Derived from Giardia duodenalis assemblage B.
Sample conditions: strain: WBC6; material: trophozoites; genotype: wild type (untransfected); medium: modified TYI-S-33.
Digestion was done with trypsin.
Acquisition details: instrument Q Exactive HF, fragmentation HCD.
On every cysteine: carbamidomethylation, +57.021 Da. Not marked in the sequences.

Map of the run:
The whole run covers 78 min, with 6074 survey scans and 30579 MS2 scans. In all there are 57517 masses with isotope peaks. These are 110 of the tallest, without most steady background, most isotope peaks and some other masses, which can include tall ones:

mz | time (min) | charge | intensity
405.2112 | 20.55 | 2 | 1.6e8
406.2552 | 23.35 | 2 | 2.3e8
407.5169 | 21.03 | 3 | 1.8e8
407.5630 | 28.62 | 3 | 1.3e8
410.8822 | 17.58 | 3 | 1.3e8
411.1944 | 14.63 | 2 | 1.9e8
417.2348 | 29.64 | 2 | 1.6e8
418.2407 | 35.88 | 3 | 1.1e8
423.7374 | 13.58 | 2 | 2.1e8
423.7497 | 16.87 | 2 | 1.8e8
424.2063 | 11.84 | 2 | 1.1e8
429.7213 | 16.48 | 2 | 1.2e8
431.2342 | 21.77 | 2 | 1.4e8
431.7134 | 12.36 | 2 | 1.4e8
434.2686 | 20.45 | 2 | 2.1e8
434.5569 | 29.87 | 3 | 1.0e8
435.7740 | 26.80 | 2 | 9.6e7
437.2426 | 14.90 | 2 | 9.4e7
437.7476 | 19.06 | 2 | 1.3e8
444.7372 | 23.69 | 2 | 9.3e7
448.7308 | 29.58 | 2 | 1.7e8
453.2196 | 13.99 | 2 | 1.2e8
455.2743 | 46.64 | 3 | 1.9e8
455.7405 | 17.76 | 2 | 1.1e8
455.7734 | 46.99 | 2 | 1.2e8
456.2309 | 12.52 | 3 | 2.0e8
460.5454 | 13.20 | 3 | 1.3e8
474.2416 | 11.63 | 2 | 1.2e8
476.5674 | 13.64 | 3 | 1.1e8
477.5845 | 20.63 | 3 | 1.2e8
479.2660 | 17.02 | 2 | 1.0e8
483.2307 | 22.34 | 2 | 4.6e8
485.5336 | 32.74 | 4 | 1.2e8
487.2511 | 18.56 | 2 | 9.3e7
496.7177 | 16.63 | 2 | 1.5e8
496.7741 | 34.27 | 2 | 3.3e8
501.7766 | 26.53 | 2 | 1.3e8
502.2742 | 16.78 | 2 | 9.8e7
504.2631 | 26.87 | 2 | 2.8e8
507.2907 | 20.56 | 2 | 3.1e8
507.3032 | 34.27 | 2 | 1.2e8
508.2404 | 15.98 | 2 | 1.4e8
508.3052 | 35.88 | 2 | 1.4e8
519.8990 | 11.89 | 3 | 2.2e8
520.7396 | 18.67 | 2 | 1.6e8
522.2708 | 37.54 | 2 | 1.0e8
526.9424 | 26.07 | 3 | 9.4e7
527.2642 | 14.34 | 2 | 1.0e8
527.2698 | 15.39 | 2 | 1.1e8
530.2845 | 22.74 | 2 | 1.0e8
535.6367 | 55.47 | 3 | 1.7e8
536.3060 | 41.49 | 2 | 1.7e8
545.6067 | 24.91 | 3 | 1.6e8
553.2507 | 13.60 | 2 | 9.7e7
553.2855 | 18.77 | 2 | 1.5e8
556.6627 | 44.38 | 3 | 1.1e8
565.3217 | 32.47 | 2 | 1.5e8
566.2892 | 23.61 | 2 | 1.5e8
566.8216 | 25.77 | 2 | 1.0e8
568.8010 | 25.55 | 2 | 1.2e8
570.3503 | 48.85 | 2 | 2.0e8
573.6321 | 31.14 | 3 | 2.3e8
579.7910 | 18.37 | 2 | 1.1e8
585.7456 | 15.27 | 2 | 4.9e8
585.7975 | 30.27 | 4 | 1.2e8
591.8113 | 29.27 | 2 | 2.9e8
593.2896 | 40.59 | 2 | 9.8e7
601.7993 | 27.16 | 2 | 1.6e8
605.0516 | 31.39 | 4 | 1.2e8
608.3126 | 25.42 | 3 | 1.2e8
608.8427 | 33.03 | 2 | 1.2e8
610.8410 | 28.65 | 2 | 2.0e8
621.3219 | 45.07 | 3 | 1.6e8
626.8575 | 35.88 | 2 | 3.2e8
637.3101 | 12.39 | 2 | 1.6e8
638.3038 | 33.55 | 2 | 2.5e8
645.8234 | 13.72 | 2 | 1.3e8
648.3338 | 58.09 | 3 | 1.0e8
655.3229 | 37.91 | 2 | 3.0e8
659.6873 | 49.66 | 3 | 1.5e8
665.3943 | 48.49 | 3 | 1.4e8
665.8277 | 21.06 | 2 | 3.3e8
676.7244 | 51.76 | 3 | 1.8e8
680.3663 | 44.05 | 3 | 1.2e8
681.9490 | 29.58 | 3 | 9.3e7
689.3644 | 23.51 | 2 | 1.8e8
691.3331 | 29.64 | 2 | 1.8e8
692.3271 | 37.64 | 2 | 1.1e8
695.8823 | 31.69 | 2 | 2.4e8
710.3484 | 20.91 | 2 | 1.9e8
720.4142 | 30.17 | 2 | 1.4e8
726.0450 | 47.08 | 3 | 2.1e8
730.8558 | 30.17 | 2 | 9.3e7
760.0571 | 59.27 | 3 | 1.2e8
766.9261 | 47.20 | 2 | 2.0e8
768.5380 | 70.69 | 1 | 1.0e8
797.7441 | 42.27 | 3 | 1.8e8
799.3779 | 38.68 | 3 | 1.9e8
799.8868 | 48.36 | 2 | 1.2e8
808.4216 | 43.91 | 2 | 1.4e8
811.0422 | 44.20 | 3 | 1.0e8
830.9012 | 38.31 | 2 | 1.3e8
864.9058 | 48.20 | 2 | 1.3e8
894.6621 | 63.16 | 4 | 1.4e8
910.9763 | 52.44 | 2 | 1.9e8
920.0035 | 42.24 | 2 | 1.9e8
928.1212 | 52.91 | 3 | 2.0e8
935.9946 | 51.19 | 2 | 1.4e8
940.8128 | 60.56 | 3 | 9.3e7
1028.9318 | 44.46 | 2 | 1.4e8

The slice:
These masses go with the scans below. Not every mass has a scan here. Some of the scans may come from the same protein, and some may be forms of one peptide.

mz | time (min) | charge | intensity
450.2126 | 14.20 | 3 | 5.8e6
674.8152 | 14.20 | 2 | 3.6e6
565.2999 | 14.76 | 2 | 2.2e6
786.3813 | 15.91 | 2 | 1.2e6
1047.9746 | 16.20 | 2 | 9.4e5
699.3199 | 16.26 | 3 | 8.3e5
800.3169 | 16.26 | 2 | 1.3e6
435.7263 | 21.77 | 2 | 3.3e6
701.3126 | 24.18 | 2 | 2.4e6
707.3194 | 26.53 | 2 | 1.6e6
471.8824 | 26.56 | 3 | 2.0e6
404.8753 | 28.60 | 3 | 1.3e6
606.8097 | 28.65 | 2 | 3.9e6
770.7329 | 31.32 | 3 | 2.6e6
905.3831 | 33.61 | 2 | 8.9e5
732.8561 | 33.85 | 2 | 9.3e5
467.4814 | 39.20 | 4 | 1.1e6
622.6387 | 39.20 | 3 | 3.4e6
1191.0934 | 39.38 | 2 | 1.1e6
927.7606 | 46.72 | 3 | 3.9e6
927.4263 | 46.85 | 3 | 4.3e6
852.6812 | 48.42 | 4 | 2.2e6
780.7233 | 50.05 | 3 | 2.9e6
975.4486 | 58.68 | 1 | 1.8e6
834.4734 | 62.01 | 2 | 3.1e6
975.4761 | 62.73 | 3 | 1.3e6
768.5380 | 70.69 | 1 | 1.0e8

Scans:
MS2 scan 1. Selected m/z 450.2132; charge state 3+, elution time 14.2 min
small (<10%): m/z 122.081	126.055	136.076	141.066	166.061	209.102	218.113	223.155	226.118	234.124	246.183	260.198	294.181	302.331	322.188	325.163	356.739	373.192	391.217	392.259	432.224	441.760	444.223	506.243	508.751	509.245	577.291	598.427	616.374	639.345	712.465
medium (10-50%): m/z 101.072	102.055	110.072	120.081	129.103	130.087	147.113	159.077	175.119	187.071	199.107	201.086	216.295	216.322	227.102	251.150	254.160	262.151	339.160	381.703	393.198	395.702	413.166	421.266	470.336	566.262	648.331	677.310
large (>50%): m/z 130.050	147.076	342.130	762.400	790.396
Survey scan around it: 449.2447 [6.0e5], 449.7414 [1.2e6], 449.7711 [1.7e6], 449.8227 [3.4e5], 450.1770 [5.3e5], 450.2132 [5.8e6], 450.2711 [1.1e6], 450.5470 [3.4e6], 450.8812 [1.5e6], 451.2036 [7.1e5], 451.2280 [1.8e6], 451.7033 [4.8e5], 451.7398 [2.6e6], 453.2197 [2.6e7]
Ranked matches:
#1 RPHDGNIPEDAQ, probability 99%
Peaks accounted for: 147.076 (y(1)), 218.113 (y(2)), 254.160 (b(2)), 391.217 (b(3)), 506.243 (b(4)), 677.310 (b(6)), 339.160 (b(6)++), 790.396 (b(7)), 395.702 (b(7)++), 444.223 (b(8)++), 508.751 (b(9)++), 566.262 (b(10)++), 130.050 (y(1)-NH3), 201.086 (y(2)-NH3), 762.400 (a(7)), 342.130 (int(PED)), 413.166 (int(PEDA)), 101.072 (imm Q), 102.055 (imm E), 110.072 (imm H)

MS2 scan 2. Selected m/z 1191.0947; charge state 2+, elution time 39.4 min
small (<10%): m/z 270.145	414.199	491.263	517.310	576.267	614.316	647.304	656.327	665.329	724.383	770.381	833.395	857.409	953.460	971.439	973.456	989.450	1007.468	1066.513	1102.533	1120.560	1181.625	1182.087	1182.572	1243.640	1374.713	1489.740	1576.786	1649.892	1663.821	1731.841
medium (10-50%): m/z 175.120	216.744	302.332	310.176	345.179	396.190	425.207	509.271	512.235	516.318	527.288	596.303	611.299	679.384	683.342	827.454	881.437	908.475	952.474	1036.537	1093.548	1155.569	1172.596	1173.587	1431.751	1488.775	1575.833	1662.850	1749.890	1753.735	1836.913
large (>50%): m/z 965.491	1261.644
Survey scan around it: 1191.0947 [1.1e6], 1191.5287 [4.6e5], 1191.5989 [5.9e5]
Ranked matches:
#1 STVGSLSSSSGGIAPGAGPSLVSDYK, probability 99%
Peaks accounted for: 310.176 (y(2)), 425.207 (y(3)), 512.235 (y(4)), 611.299 (y(5)), 724.383 (y(6)), 908.475 (y(8)), 965.491 (y(9)), 1036.537 (y(10)), 1093.548 (y(11)), 1261.644 (y(13)), 1374.713 (y(14)), 1431.751 (y(15)), 1488.775 (y(16)), 1575.833 (y(17)), 1662.850 (y(18)), 1749.890 (y(19)), 1836.913 (y(20)), 345.179 (b(4)), 1007.468 (b(12)), 1120.560 (b(13)), 1172.596 (y(12)-H2O), 1243.640 (y(13)-H2O), 1731.841 (y(19)-H2O), 270.145 (b(3)-H2O), 414.199 (b(5)-H2O), 527.288 (b(6)-H2O), 614.316 (b(7)-H2O), 989.450 (b(12)-H2O), 1102.533 (b(13)-H2O), 1173.587 (b(14)-H2O), 1182.087 (parent-H2O++), 1182.572 (parent-NH3++)

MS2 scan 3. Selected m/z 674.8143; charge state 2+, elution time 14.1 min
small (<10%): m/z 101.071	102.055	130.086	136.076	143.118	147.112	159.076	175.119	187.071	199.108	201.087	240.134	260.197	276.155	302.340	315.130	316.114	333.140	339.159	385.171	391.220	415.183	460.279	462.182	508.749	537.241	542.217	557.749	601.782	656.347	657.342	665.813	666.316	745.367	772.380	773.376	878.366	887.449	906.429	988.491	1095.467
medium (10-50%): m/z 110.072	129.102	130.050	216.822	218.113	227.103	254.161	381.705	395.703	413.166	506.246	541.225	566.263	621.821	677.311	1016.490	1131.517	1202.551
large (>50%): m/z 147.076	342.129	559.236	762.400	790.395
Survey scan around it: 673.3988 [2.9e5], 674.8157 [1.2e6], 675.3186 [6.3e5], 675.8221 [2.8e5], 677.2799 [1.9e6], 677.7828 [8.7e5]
The same neutral mass as scan 1, at another charge and at about the same time. The peaks in common include scan 1's b(6), b(6)++, b(7), b(7)++, b(9)++, b(10)++, y(1) and y(2).
Ranked matches:
#1 RPHDGNIPEDAQ, probability 99%
Peaks accounted for: 147.076 (y(1)), 218.113 (y(2)), 333.140 (y(3)), 462.182 (y(4)), 559.236 (y(5)), 1095.467 (y(10)), 254.161 (b(2)), 391.220 (b(3)), 506.246 (b(4)), 677.311 (b(6)), 339.159 (b(6)++), 790.395 (b(7)), 395.703 (b(7)++), 887.449 (b(8)), 1016.490 (b(9)), 508.749 (b(9)++), 1131.517 (b(10)), 566.263 (b(10)++), 1202.551 (b(11)), 601.782 (b(11)++), 130.050 (y(1)-NH3), 201.087 (y(2)-NH3), 315.130 (y(3)-H2O), 316.114 (y(3)-NH3), 541.225 (y(5)-H2O), 772.380 (b(7)-H2O), 557.749 (b(10)-NH3++), 762.400 (a(7)), 988.491 (a(9)), 665.813 (parent-H2O++), 159.076 (int(DA-CO)), 187.071 (int(DA)), 199.108 (int(PE-CO)), 227.103 (int(PE)), 342.129 (int(PED)), 413.166 (int(PEDA)), 101.071 (imm Q), 102.055 (imm E), 110.072 (imm H)

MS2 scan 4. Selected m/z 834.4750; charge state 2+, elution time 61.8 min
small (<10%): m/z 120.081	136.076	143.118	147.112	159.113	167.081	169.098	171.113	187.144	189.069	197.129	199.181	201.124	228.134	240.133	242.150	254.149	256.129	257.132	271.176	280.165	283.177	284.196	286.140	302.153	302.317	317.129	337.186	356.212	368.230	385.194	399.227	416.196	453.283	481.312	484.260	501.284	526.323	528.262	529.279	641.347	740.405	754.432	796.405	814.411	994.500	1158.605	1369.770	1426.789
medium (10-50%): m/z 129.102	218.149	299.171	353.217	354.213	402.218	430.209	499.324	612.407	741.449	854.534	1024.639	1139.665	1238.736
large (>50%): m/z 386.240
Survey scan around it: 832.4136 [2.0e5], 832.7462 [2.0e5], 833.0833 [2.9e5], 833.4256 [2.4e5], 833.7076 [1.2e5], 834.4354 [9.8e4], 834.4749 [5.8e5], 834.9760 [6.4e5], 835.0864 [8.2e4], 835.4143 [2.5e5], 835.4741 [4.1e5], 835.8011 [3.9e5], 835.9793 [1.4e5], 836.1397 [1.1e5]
Ranked matches:
#1 AGLGMVDGLLEILPAAK, probability 99%
Peaks accounted for: 147.112 (y(1)), 218.149 (y(2)), 386.240 (y(4)), 499.324 (y(5)), 612.407 (y(6)), 741.449 (y(7)), 854.534 (y(8)), 1024.639 (y(10)), 1139.665 (y(11)), 1238.736 (y(12)), 1369.770 (y(13)), 1426.789 (y(14)), 242.150 (b(3)), 299.171 (b(4)), 430.209 (b(5)), 529.279 (b(6)), 814.411 (b(9)), 129.102 (y(1)-H2O), 201.124 (y(2)-NH3), 271.176 (y(3)-H2O), 368.230 (y(4)-H2O), 796.405 (b(9)-H2O), 402.218 (a(5)), 501.284 (a(6)), 143.118 (int(GL-CO)), 169.098 (int(PA)), 171.113 (int(GL)), 189.069 (int(GM)), 228.134 (int(GLG)), 240.133 (int(PAA)), 284.196 (int(GLL)), 286.140 (int(DGL)), 302.153 (int(LGM)), 353.217 (int(LPAA))

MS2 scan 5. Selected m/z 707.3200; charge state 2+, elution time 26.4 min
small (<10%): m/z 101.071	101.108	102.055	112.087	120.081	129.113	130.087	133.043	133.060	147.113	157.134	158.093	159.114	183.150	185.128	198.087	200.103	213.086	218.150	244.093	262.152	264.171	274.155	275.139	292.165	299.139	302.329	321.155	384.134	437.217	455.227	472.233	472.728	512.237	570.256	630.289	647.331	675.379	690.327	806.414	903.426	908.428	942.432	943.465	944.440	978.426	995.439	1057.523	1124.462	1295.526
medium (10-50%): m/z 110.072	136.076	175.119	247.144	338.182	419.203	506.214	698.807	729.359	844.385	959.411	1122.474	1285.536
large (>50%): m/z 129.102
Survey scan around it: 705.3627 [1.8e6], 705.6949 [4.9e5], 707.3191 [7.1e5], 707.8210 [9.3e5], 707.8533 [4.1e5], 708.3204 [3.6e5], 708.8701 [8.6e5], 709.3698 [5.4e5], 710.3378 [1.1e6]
Ranked matches:
#1 KYYDDVYEYR, probability 99%
Peaks accounted for: 175.119 (y(1)), 338.182 (y(2)), 630.289 (y(4)), 729.359 (y(5)), 844.385 (y(6)), 959.411 (y(7)), 1122.474 (y(8)), 1285.536 (y(9)), 292.165 (b(2)), 455.227 (b(3)), 570.256 (b(4)), 158.093 (y(1)-NH3), 321.155 (y(2)-NH3), 274.155 (b(2)-H2O), 275.139 (b(2)-NH3), 437.217 (b(3)-H2O), 101.108 (a(1)), 264.171 (a(2)), 698.807 (parent-NH3++), 102.055 (imm E), 112.087 (imm R-NH3), 129.113 (imm R), 136.076 (imm Y)

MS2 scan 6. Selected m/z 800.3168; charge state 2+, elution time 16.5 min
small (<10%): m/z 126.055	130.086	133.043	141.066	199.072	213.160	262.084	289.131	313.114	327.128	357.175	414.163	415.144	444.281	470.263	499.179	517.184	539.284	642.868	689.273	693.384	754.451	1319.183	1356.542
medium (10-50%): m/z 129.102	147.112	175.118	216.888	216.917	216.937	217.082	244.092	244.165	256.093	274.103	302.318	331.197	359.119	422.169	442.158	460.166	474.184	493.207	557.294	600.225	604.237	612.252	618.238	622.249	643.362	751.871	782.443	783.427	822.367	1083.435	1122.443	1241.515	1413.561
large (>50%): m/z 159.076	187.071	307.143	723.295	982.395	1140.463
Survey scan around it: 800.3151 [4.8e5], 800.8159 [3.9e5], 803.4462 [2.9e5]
Ranked matches:
#1 DAGDTGTCVTEADCK, probability 99%
Peaks accounted for: 147.112 (y(1)), 307.143 (y(2)), 422.169 (y(3)), 493.207 (y(4)), 622.249 (y(5)), 723.295 (y(6)), 822.367 (y(7)), 982.395 (y(8)), 1083.435 (y(9)), 1140.463 (y(10)), 1241.515 (y(11)), 1356.542 (y(12)), 1413.561 (y(13)), 187.071 (b(2)), 244.092 (b(3)), 359.119 (b(4)), 460.166 (b(5)), 517.184 (b(6)), 618.238 (b(7)), 129.102 (y(1)-H2O), 130.086 (y(1)-NH3), 289.131 (y(2)-H2O), 604.237 (y(5)-H2O), 1122.443 (y(10)-H2O), 612.252 (y(11)-H2O++), 442.158 (b(5)-H2O), 499.179 (b(6)-H2O), 600.225 (b(7)-H2O), 159.076 (a(2)), 199.072 (int(DT-H2O)), 217.082 (int(DT)), 256.093 (int(GDT-H2O)), 262.084 (int(TC)), 274.103 (int(GDT)), 133.043 (imm C(cam))

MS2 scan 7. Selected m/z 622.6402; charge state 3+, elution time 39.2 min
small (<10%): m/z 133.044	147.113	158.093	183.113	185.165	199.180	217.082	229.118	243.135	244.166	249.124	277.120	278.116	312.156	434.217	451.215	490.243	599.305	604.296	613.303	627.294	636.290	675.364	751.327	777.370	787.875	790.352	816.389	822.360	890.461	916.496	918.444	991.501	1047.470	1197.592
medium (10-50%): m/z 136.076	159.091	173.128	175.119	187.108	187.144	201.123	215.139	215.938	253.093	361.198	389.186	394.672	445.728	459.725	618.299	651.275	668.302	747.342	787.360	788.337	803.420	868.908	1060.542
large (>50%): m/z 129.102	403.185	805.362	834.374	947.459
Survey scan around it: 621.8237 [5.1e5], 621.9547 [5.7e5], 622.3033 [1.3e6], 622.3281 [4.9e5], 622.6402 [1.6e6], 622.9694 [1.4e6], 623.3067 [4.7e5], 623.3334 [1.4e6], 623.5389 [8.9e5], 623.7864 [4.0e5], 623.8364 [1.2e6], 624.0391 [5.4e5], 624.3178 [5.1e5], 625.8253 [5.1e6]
Ranked matches:
#1 KYNFDHLLSEQEWR with an M+1 precursor, probability 99%
Peaks accounted for: 175.119 (y(1)), 361.198 (y(2)), 490.243 (y(3)), 618.299 (y(4)), 747.342 (y(5)), 834.374 (y(6)), 947.459 (y(7)), 1060.542 (y(8)), 1197.592 (y(9)), 599.305 (y(9)++), 868.908 (y(13)++), 668.302 (b(5)), 805.362 (b(6)), 403.185 (b(6)++), 918.444 (b(7)), 459.725 (b(7)++), 158.093 (y(1)-NH3), 651.275 (b(5)-NH3), 788.337 (b(6)-NH3), 394.672 (b(6)-NH3++), 451.215 (b(7)-NH3++), 777.370 (a(6)), 173.128 (int(LS-CO)), 183.113 (int(LS-H2O)), 201.123 (int(LS)), 217.082 (int(SE)), 253.093 (int(DH)), 278.116 (int(YN)), 136.076 (imm Y), 159.091 (imm W)

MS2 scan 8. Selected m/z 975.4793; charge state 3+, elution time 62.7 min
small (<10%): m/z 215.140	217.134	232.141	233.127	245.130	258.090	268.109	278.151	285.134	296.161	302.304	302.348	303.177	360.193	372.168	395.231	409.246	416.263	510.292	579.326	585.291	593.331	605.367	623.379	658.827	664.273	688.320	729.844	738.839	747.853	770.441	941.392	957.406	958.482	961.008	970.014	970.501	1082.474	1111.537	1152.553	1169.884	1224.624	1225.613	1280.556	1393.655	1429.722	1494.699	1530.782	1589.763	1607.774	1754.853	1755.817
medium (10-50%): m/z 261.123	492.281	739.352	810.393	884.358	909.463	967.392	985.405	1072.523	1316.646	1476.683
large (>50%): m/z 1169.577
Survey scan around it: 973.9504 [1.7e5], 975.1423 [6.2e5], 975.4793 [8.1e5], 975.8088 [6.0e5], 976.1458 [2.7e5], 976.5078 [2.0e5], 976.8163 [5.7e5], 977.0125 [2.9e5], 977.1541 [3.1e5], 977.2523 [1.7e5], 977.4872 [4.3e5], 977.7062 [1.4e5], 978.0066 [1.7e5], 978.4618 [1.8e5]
Ranked matches:
#1 FHSYEGYTPPTLTIFPYVACYLGAR with an M+1 precursor, probability 99%
Peaks accounted for: 303.177 (y(3)), 416.263 (y(4)), 579.326 (y(5)), 739.352 (y(6)), 810.393 (y(7)), 909.463 (y(8)), 1072.523 (y(9)), 1169.577 (y(10)), 585.291 (y(10)++), 1316.646 (y(11)), 658.827 (y(11)++), 1429.722 (y(12)), 1530.782 (y(13)), 970.014 (y(17)++), 285.134 (b(2)), 372.168 (b(3)), 664.273 (b(5)), 884.358 (b(7)), 985.405 (b(8)), 1280.556 (b(11)), 1393.655 (b(12)), 1494.699 (b(13)), 747.853 (b(13)++), 1607.774 (b(14)), 1754.853 (b(15)), 1152.553 (y(10)-NH3), 961.008 (y(17)-H2O++), 967.392 (b(8)-H2O), 688.320 (b(12)-H2O++), 1476.683 (b(13)-H2O), 738.839 (b(13)-H2O++), 1589.763 (b(14)-H2O), 957.406 (a(8)), 215.140 (int(TL)), 217.134 (int(FP-CO)), 233.127 (int(PY-CO)), 245.130 (int(FP)), 261.123 (int(PY)), 278.151 (int(TPP-H2O)), 296.161 (int(TPP)), 360.193 (int(PYV)), 409.246 (int(PPTL)), 510.292 (int(PPTLT)), 623.379 (int(PPTLTI))

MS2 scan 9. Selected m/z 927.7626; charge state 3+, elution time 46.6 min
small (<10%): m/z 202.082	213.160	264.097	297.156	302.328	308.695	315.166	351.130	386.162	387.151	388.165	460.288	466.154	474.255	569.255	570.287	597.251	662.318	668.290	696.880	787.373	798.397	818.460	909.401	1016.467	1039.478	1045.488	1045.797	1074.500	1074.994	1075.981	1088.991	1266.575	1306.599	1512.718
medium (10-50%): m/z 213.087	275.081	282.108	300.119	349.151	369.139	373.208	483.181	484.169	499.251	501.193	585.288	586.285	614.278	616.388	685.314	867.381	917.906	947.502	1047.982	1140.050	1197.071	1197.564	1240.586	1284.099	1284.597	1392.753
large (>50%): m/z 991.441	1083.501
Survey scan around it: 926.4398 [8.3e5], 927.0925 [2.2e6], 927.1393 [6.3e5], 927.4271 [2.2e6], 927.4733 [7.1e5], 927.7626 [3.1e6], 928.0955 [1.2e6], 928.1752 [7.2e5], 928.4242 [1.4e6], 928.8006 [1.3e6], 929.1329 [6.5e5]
Ranked matches:
#1 DPSSNIALFTCSYGGFDESDRATLR with an M+2 precursor, probability 99%
Peaks accounted for: 460.288 (y(4)), 616.388 (y(5)), 308.695 (y(5)++), 947.502 (y(8)), 474.255 (y(8)++), 662.318 (y(12)++), 787.373 (y(14)++), 867.381 (y(15)++), 917.906 (y(16)++), 991.441 (y(17)++), 1047.982 (y(18)++), 1083.501 (y(19)++), 1140.050 (y(20)++), 1197.071 (y(21)++), 1240.586 (y(22)++), 1284.099 (y(23)++), 213.087 (b(2)), 300.119 (b(3)), 387.151 (b(4)), 501.193 (b(5)), 614.278 (b(6)), 685.314 (b(7)), 798.397 (b(8)), 1045.488 (y(9)-NH3), 1306.599 (y(12)-NH3), 909.401 (y(16)-NH3++), 1039.478 (y(18)-NH3++), 1074.500 (y(19)-H2O++), 1074.994 (y(19)-NH3++), 282.108 (b(3)-H2O), 369.139 (b(4)-H2O), 483.181 (b(5)-H2O), 484.169 (b(5)-NH3), 597.251 (b(6)-NH3), 668.290 (b(7)-NH3), 586.285 (a(6)), 202.082 (int(SN)), 297.156 (int(SNI-H2O)), 315.166 (int(SNI)), 499.251 (int(PSSNI)), 570.287 (int(PSSNIA)), 1197.564 (y(21)++ isotope), 1284.597 (y(23)++ isotope)

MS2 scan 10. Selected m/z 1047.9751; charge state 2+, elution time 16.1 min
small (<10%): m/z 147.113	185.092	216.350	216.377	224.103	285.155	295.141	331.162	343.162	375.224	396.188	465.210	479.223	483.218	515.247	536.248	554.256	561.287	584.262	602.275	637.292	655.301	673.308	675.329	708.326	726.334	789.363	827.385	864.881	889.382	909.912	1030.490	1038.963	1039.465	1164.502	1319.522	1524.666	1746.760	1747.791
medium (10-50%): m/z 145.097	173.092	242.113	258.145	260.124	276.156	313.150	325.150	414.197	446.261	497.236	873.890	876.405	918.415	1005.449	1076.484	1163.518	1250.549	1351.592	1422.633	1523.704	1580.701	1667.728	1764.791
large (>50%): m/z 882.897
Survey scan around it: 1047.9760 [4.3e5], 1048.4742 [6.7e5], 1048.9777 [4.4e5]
Ranked matches:
#1 TASAPSGTATSSAESNNDAVEK, probability 99%
Peaks accounted for: 147.113 (y(1)), 276.156 (y(2)), 375.224 (y(3)), 446.261 (y(4)), 561.287 (y(5)), 675.329 (y(6)), 876.405 (y(8)), 1005.449 (y(9)), 1076.484 (y(10)), 1163.518 (y(11)), 1250.549 (y(12)), 1351.592 (y(13)), 1422.633 (y(14)), 1580.701 (y(16)), 1667.728 (y(17)), 1764.791 (y(18)), 882.897 (y(18)++), 918.415 (y(19)++), 173.092 (b(2)), 260.124 (b(3)), 331.162 (b(4)), 515.247 (b(6)), 258.145 (y(2)-H2O), 873.890 (y(18)-H2O++), 242.113 (b(3)-H2O), 313.150 (b(4)-H2O), 497.236 (b(6)-H2O), 554.256 (b(7)-H2O), 655.301 (b(8)-H2O), 827.385 (b(10)-H2O), 145.097 (a(2)), 1038.963 (parent-H2O++), 1039.465 (parent-NH3++), 185.092 (int(PS)), 343.162 (int(SAPS)), 414.197 (int(PSGTA))

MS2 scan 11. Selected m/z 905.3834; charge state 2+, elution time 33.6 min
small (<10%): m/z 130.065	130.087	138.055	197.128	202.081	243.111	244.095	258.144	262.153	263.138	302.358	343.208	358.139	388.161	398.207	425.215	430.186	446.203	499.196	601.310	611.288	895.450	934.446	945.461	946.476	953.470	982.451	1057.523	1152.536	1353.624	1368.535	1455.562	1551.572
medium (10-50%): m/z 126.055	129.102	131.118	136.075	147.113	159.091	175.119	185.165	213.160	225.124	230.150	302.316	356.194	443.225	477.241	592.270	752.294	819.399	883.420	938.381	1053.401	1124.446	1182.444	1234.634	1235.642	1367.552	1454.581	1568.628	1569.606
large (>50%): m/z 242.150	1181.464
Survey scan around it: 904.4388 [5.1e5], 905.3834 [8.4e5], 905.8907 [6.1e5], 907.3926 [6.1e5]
Ranked matches:
#1 IQNSWGADWCDGGTSR, probability 99%
Peaks accounted for: 175.119 (y(1)), 262.153 (y(2)), 477.241 (y(5)), 592.270 (y(6)), 752.294 (y(7)), 938.381 (y(8)), 1053.401 (y(9)), 1124.446 (y(10)), 1181.464 (y(11)), 1367.552 (y(12)), 1454.581 (y(13)), 1568.628 (y(14)), 242.150 (b(2)), 356.194 (b(3)), 443.225 (b(4)), 225.124 (b(2)-NH3), 425.215 (b(4)-H2O), 611.288 (b(5)-H2O), 202.081 (int(NS)), 243.111 (int(QN)), 244.095 (int(GAD)), 388.161 (int(NSW)), 159.091 (imm W)

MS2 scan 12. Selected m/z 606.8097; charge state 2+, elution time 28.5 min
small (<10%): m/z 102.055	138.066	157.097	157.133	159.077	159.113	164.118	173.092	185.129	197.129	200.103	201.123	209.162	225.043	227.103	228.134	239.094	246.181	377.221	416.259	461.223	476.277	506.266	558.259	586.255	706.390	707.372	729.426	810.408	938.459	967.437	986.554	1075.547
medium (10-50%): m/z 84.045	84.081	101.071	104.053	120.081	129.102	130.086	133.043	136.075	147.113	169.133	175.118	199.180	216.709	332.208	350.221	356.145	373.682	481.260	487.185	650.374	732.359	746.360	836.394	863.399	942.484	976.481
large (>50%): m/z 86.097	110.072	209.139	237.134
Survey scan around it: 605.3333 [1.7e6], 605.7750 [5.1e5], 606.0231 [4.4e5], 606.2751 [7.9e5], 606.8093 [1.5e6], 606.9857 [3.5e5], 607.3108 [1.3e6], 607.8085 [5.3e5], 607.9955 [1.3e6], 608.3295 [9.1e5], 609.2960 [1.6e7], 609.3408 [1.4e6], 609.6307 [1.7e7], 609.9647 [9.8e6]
Ranked matches:
#1 HVIMPEEMVK, probability 99%
Peaks accounted for: 147.113 (y(1)), 246.181 (y(2)), 377.221 (y(3)), 506.266 (y(4)), 732.359 (y(6)), 863.399 (y(7)), 976.481 (y(8)), 1075.547 (y(9)), 237.134 (b(2)), 350.221 (b(3)), 481.260 (b(4)), 836.394 (b(7)), 967.437 (b(8)), 129.102 (y(1)-H2O), 130.086 (y(1)-NH3), 332.208 (b(3)-H2O), 209.139 (a(2)), 227.103 (int(PE)), 356.145 (int(PEE)), 487.185 (int(MPEE)), 586.255 (int(PEEMV)), 84.045 (imm E-H2O), 84.081 (imm K-NH3), 86.097 (imm L/I), 102.055 (imm E), 104.053 (imm M), 110.072 (imm H)
Likely co-fragmented peptide: KENCIQCGFCSVQCPHAAVR (4+, m/z 606.02): 175.118 (y(1)), 416.259 (y(4)), 650.374 (y(6)), 810.408 (y(7)), 938.459 (y(8))

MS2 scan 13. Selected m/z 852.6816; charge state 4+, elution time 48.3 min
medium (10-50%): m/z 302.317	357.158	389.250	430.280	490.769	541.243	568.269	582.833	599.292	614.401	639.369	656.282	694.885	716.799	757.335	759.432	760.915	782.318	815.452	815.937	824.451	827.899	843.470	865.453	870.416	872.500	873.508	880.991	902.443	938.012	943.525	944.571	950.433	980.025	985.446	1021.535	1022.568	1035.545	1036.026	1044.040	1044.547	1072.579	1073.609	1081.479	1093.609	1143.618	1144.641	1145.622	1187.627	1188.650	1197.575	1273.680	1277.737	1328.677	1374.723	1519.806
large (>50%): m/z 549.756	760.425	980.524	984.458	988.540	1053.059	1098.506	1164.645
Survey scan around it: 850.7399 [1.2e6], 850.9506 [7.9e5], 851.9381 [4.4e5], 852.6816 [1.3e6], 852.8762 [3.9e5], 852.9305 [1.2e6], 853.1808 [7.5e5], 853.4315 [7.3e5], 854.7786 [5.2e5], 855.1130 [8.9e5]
Ranked matches:
#1 SLAEMDDTLNNVETNLQNQIAIHNDAIAALR, probability 90%
Peaks accounted for: 430.280 (y(4)), 614.401 (y(6)), 843.470 (y(8)), 980.524 (y(9)), 490.769 (y(9)++), 1093.609 (y(10)), 1164.645 (y(11)), 582.833 (y(11)++), 1277.737 (y(12)), 639.369 (y(12)++), 760.425 (y(14)++), 824.451 (y(15)++), 880.991 (y(16)++), 938.012 (y(17)++), 988.540 (y(18)++), 1053.059 (y(19)++), 694.885 (y(13)-NH3++), 815.452 (y(15)-H2O++), 815.937 (y(15)-NH3++), 980.025 (y(18)-NH3++), 1044.040 (y(19)-H2O++), 1044.547 (y(19)-NH3++)

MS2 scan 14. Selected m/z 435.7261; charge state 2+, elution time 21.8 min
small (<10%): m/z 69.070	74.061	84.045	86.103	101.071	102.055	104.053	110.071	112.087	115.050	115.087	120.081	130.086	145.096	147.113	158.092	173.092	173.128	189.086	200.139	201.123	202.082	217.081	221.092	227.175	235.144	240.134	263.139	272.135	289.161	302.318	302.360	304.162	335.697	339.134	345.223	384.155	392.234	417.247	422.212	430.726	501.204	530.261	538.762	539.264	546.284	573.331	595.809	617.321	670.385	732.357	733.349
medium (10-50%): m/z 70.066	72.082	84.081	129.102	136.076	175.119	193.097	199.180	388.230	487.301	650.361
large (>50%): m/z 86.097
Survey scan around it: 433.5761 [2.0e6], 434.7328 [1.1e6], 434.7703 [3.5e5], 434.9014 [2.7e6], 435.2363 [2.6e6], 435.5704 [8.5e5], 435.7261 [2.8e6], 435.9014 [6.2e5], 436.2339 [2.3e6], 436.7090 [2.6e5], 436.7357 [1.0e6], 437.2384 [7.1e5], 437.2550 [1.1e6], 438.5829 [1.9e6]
Ranked matches:
#1 GYYVVGGR, probability 99%
Peaks accounted for: 175.119 (y(1)), 289.161 (y(3)), 388.230 (y(4)), 487.301 (y(5)), 650.361 (y(6)), 221.092 (b(2)), 384.155 (b(3)), 158.092 (y(1)-NH3), 272.135 (y(3)-NH3), 193.097 (a(2)), 72.082 (imm V), 112.087 (imm R-NH3), 136.076 (imm Y)

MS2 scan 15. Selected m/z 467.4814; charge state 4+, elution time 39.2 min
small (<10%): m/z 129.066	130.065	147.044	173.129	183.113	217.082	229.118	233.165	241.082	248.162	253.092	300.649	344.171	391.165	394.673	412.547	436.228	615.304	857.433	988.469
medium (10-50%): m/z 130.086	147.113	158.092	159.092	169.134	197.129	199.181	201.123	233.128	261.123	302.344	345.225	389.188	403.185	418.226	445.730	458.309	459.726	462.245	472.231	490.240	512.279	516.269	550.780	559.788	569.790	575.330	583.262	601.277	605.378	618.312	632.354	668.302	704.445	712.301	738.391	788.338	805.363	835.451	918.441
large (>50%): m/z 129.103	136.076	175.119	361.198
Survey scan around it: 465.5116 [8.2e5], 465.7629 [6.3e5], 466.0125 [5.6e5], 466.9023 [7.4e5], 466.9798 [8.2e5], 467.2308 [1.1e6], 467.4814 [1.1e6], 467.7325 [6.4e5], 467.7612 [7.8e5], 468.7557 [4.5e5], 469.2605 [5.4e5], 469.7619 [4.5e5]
Ranked matches:
#1 KYNFDHLLSEQEWR with an M+2 precursor, probability 99%
Peaks accounted for: 175.119 (y(1)), 361.198 (y(2)), 490.240 (y(3)), 668.302 (b(5)), 805.363 (b(6)), 403.185 (b(6)++), 918.441 (b(7)), 459.726 (b(7)++), 516.269 (b(8)++), 559.788 (b(9)++), 158.092 (y(1)-NH3), 344.171 (y(2)-NH3), 472.231 (y(3)-H2O), 601.277 (y(4)-NH3), 300.649 (y(4)-H2O++), 788.338 (b(6)-NH3), 394.673 (b(6)-NH3++), 550.780 (b(9)-H2O++), 615.304 (b(10)-H2O++), 173.129 (int(LS-CO)), 183.113 (int(LS-H2O)), 201.123 (int(LS)), 217.082 (int(SE)), 253.092 (int(DH)), 136.076 (imm Y), 159.092 (imm W)

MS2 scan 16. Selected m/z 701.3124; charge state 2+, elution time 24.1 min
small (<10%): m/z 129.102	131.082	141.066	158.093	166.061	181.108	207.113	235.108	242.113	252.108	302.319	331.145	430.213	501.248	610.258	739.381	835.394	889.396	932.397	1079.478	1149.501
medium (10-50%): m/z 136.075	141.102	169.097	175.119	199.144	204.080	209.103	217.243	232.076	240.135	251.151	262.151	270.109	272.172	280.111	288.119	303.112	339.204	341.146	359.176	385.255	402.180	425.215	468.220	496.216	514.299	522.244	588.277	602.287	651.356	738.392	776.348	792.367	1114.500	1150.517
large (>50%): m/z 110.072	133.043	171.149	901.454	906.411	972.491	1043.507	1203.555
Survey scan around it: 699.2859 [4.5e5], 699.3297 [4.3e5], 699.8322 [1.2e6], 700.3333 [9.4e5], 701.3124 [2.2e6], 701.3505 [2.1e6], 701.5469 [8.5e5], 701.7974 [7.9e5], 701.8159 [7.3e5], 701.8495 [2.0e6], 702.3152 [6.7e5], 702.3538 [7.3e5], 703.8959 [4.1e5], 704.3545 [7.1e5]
Ranked matches:
#1 [+42.0106]-SGTAHNGFYYSR, probability 99%
Peaks accounted for: 175.119 (y(1)), 262.151 (y(2)), 425.215 (y(3)), 588.277 (y(4)), 792.367 (y(6)), 906.411 (y(7)), 522.244 (y(8)++), 1114.500 (y(9)), 288.119 (b(3)), 496.216 (b(5)), 610.258 (b(6)), 158.093 (y(1)-NH3), 270.109 (b(3)-H2O), 341.146 (b(4)-H2O), 468.220 (a(5)), 110.072 (imm H), 136.075 (imm Y)
Likely co-fragmented peptide: VVCAAYSHELPR (2+, m/z 701.35): 199.144 (b(2)), 272.172 (y(2)), 359.176 (b(3)), 385.255 (y(3)), 430.213 (b(4)), 501.248 (b(5)), 514.299 (y(4)), 651.356 (y(5)), 738.392 (y(6)), 901.454 (y(7)), 972.491 (y(8)), 1203.555 (y(10))

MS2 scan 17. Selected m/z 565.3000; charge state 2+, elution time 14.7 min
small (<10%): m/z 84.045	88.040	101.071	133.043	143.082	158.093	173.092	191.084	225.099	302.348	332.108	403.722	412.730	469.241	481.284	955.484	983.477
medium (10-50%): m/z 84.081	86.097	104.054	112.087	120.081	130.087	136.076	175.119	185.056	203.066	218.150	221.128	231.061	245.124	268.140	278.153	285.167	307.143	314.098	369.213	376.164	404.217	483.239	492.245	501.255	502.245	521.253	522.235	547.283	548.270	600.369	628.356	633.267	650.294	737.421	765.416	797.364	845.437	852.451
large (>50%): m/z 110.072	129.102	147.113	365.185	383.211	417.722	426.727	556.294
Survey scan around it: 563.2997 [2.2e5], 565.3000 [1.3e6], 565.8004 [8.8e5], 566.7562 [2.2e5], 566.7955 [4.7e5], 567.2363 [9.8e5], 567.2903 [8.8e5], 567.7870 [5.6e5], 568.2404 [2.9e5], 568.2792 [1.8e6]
Ranked matches:
#1 QRPVFHSMK, probability 98%
Peaks accounted for: 147.113 (y(1)), 278.153 (y(2)), 365.185 (y(3)), 502.245 (y(4)), 845.437 (y(7)), 285.167 (b(2)), 481.284 (b(4)), 628.356 (b(5)), 765.416 (b(6)), 383.211 (b(6)++), 852.451 (b(7)), 426.727 (b(7)++), 492.245 (b(8)++), 129.102 (y(1)-H2O), 130.087 (y(1)-NH3), 268.140 (b(2)-NH3), 417.722 (b(7)-H2O++), 483.239 (b(8)-H2O++), 101.071 (a(1)), 737.421 (a(6)), 556.294 (parent-H2O++), 225.099 (int(HS)), 84.045 (imm Q-NH3), 84.081 (imm K-NH3), 104.054 (imm M), 110.072 (imm H), 112.087 (imm R-NH3), 120.081 (imm F)

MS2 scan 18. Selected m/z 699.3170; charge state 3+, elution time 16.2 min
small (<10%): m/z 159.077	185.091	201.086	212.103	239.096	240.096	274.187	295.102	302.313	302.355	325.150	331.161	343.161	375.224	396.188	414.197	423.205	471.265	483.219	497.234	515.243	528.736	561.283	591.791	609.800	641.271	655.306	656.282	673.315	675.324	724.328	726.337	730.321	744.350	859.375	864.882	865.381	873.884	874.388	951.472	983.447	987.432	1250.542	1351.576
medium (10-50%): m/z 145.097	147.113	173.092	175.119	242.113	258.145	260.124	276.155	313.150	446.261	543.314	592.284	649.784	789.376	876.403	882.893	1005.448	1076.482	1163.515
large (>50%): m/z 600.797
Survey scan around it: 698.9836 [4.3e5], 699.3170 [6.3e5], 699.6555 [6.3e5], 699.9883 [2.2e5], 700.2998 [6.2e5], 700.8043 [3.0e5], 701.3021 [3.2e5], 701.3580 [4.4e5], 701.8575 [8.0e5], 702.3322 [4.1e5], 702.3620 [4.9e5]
Ranked matches:
#1 TASAPSGTATSSAESNNDAVEK with an M+1 precursor, probability 99%
Peaks accounted for: 147.113 (y(1)), 276.155 (y(2)), 375.224 (y(3)), 446.261 (y(4)), 561.283 (y(5)), 675.324 (y(6)), 789.376 (y(7)), 876.403 (y(8)), 1005.448 (y(9)), 1076.482 (y(10)), 1163.515 (y(11)), 1250.542 (y(12)), 882.893 (y(18)++), 173.092 (b(2)), 260.124 (b(3)), 331.161 (b(4)), 515.243 (b(6)), 673.315 (b(8)), 744.350 (b(9)), 258.145 (y(2)-H2O), 859.375 (y(8)-NH3), 987.432 (y(9)-H2O), 873.884 (y(18)-H2O++), 874.388 (y(18)-NH3++), 242.113 (b(3)-H2O), 313.150 (b(4)-H2O), 497.234 (b(6)-H2O), 655.306 (b(8)-H2O), 726.337 (b(9)-H2O), 145.097 (a(2)), 159.077 (int(AS)), 185.091 (int(PS)), 201.086 (int(AE)), 343.161 (int(SAPS)), 414.197 (int(PSGTA))

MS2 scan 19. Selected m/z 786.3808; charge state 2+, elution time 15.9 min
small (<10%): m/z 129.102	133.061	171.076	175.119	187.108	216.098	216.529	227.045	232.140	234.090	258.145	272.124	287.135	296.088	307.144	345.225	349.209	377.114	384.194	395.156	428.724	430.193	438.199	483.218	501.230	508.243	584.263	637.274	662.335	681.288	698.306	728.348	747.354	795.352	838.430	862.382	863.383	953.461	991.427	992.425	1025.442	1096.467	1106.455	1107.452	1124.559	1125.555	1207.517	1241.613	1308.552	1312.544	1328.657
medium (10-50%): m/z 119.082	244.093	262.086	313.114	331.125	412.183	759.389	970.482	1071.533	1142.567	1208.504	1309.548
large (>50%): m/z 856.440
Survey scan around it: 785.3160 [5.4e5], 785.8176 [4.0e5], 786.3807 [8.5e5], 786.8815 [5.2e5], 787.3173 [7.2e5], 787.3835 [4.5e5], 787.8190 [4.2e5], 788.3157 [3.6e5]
Ranked matches:
#1 DQSVATNPPPSETTK, probability 99%
Peaks accounted for: 349.209 (y(3)), 662.335 (y(6)), 759.389 (y(7)), 856.440 (y(8)), 428.724 (y(8)++), 970.482 (y(9)), 1071.533 (y(10)), 1142.567 (y(11)), 1328.657 (y(13)), 244.093 (b(2)), 331.125 (b(3)), 430.193 (b(4)), 501.230 (b(5)), 129.102 (y(1)-H2O), 838.430 (y(8)-H2O), 953.461 (y(9)-NH3), 1124.559 (y(11)-H2O), 313.114 (b(3)-H2O), 412.183 (b(4)-H2O), 483.218 (b(5)-H2O), 584.263 (b(6)-H2O), 698.306 (b(7)-H2O), 216.098 (a(2)), 187.108 (int(SV)), 258.145 (int(SVA)), 287.135 (int(ATN)), 508.243 (int(PPPSE)), 1125.555 (y(11)-H2O isotope)
Likely co-fragmented peptide: TCDTATEGTCAVCK (2+, m/z 787.32): 262.086 (b(2)), 307.144 (y(2)), 377.114 (b(3)), 795.352 (y(7)), 1025.442 (y(9)), 1312.544 (y(12))

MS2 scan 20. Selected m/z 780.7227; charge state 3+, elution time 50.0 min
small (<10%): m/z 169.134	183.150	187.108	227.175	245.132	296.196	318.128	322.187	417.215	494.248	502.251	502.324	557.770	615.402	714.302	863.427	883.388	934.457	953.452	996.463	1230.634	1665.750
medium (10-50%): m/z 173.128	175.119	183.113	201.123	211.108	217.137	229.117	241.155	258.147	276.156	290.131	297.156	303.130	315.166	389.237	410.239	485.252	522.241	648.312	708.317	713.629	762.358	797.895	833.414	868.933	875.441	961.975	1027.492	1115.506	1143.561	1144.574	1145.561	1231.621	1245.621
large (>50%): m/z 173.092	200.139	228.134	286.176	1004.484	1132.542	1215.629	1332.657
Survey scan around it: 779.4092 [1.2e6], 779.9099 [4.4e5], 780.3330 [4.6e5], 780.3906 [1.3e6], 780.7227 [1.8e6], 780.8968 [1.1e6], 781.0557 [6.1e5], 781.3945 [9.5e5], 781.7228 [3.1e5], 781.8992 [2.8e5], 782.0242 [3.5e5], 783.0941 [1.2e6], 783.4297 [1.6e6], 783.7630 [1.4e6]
Ranked matches:
#1 TALMWAAANGHPDCVELLLEK with an M+1 precursor, probability 99%
Peaks accounted for: 276.156 (y(2)), 389.237 (y(3)), 502.324 (y(4)), 615.402 (y(5)), 1215.629 (y(10)), 797.895 (y(14)++), 833.414 (y(15)++), 868.933 (y(16)++), 961.975 (y(17)++), 1027.492 (y(18)++), 173.092 (b(2)), 286.176 (b(3)), 417.215 (b(4)), 258.147 (y(2)-H2O), 953.452 (y(17)-NH3++), 502.251 (int(ALMW))

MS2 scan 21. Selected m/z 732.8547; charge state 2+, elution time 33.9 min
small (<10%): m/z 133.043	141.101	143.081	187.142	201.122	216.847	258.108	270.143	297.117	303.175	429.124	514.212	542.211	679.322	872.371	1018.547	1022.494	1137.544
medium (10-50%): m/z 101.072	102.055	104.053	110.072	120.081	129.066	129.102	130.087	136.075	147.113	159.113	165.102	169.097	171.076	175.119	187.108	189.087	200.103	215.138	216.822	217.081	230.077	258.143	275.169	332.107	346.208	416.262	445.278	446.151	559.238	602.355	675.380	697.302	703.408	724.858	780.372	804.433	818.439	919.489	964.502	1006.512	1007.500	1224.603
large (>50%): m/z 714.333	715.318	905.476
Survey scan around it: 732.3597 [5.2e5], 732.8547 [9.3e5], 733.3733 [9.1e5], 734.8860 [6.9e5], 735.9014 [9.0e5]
Ranked matches:
#1 TDDNITEMVVAQK with an M+1 precursor, probability 99%
Peaks accounted for: 147.113 (y(1)), 275.169 (y(2)), 346.208 (y(3)), 445.278 (y(4)), 675.380 (y(6)), 804.433 (y(7)), 905.476 (y(8)), 1018.547 (y(9)), 217.081 (b(2)), 332.107 (b(3)), 446.151 (b(4)), 559.238 (b(5)), 129.102 (y(1)-H2O), 130.087 (y(1)-NH3), 258.143 (y(2)-NH3), 429.124 (b(4)-NH3), 542.211 (b(5)-NH3), 189.087 (a(2)), 101.072 (imm Q), 102.055 (imm E), 104.053 (imm M)

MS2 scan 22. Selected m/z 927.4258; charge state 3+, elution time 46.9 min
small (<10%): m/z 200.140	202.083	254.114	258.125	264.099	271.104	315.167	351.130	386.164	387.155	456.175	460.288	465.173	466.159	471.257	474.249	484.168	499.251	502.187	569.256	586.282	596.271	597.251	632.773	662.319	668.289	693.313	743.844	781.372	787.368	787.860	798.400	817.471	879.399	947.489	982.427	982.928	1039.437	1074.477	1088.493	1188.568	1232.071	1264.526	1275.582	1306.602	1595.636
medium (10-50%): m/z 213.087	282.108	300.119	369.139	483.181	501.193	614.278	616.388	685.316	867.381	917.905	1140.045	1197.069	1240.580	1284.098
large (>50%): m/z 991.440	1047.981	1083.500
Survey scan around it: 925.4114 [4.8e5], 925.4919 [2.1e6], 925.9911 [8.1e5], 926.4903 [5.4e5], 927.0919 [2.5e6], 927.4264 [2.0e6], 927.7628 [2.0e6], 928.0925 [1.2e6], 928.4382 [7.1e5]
Ranked matches:
#1 DPSSNIALFTCSYGGFDESDRATLR with an M+1 precursor, probability 99%
Peaks accounted for: 460.288 (y(4)), 616.388 (y(5)), 947.489 (y(8)), 474.249 (y(8)++), 662.319 (y(12)++), 743.844 (y(13)++), 787.368 (y(14)++), 867.381 (y(15)++), 917.905 (y(16)++), 991.440 (y(17)++), 1047.981 (y(18)++), 1083.500 (y(19)++), 1140.045 (y(20)++), 1197.069 (y(21)++), 1240.580 (y(22)++), 1284.098 (y(23)++), 213.087 (b(2)), 300.119 (b(3)), 387.155 (b(4)), 501.193 (b(5)), 614.278 (b(6)), 685.316 (b(7)), 798.400 (b(8)), 1306.602 (y(12)-NH3), 982.427 (y(17)-H2O++), 982.928 (y(17)-NH3++), 1232.071 (y(22)-NH3++), 282.108 (b(3)-H2O), 369.139 (b(4)-H2O), 483.181 (b(5)-H2O), 484.168 (b(5)-NH3), 596.271 (b(6)-H2O), 597.251 (b(6)-NH3), 668.289 (b(7)-NH3), 781.372 (b(8)-NH3), 586.282 (a(6)), 202.083 (int(SN)), 315.167 (int(SNI)), 499.251 (int(PSSNI))

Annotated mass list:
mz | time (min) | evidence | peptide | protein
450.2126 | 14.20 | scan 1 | RPHDGNIPEDAQ | Cyclin-dependent kinases regulatory subunit (A0A132NXP8)
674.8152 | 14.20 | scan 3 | RPHDGNIPEDAQ | Cyclin-dependent kinases regulatory subunit (A0A132NXP8)
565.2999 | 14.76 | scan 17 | QRPVFHSMK | -
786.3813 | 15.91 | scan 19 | DQSVATNPPPSETTK | -
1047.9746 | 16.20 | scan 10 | TASAPSGTATSSAESNNDAVEK | -
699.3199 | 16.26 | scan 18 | TASAPSGTATSSAESNNDAVEK with an M+1 precursor | -
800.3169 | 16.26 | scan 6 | DAGDTGTCVTEADCK | -
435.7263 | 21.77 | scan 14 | GYYVVGGR | -
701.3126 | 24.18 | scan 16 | [+42.0106]-SGTAHNGFYYSR | Cyclin-dependent kinases regulatory subunit (A0A132NXP8)
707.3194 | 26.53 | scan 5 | KYYDDVYEYR | Cyclin-dependent kinases regulatory subunit (A0A132NXP8)
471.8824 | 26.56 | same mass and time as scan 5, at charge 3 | KYYDDVYEYR | Cyclin-dependent kinases regulatory subunit (A0A132NXP8)
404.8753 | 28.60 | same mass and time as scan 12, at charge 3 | HVIMPEEMVK | Cyclin-dependent kinases regulatory subunit (A0A132NXP8)
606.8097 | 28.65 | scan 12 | HVIMPEEMVK | Cyclin-dependent kinases regulatory subunit (A0A132NXP8)
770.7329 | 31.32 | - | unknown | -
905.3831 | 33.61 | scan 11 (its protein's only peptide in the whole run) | IQNSWGADWCDGGTSR | Dipeptidyl peptidase 1 (A0A132NSN9) (rests on one peptide)
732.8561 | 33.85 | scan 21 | TDDNITEMVVAQK with an M+1 precursor | -
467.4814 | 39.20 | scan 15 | KYNFDHLLSEQEWR with an M+2 precursor | Cyclin-dependent kinases regulatory subunit (A0A132NXP8)
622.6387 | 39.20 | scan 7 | KYNFDHLLSEQEWR with an M+1 precursor | Cyclin-dependent kinases regulatory subunit (A0A132NXP8)
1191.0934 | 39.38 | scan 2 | STVGSLSSSSGGIAPGAGPSLVSDYK | -
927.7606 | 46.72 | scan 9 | DPSSNIALFTCSYGGFDESDRATLR with an M+2 precursor | -
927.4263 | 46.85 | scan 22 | DPSSNIALFTCSYGGFDESDRATLR with an M+1 precursor | -
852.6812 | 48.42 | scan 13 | SLAEMDDTLNNVETNLQNQIAIHNDAIAALR | -
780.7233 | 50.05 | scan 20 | TALMWAAANGHPDCVELLLEK with an M+1 precursor | -
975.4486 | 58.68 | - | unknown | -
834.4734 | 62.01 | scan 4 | AGLGMVDGLLEILPAAK | -
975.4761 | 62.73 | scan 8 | FHSYEGYTPPTLTIFPYVACYLGAR with an M+1 precursor | -
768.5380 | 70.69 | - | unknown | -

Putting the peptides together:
- Scans 1, 3, 5, 7, 12, 15 and 16: 5 peptides of Cyclin-dependent kinases regulatory subunit (QR46_1143, A0A132NXP8). These scans cover residues 2-47 and 74-85 of its 85 residues.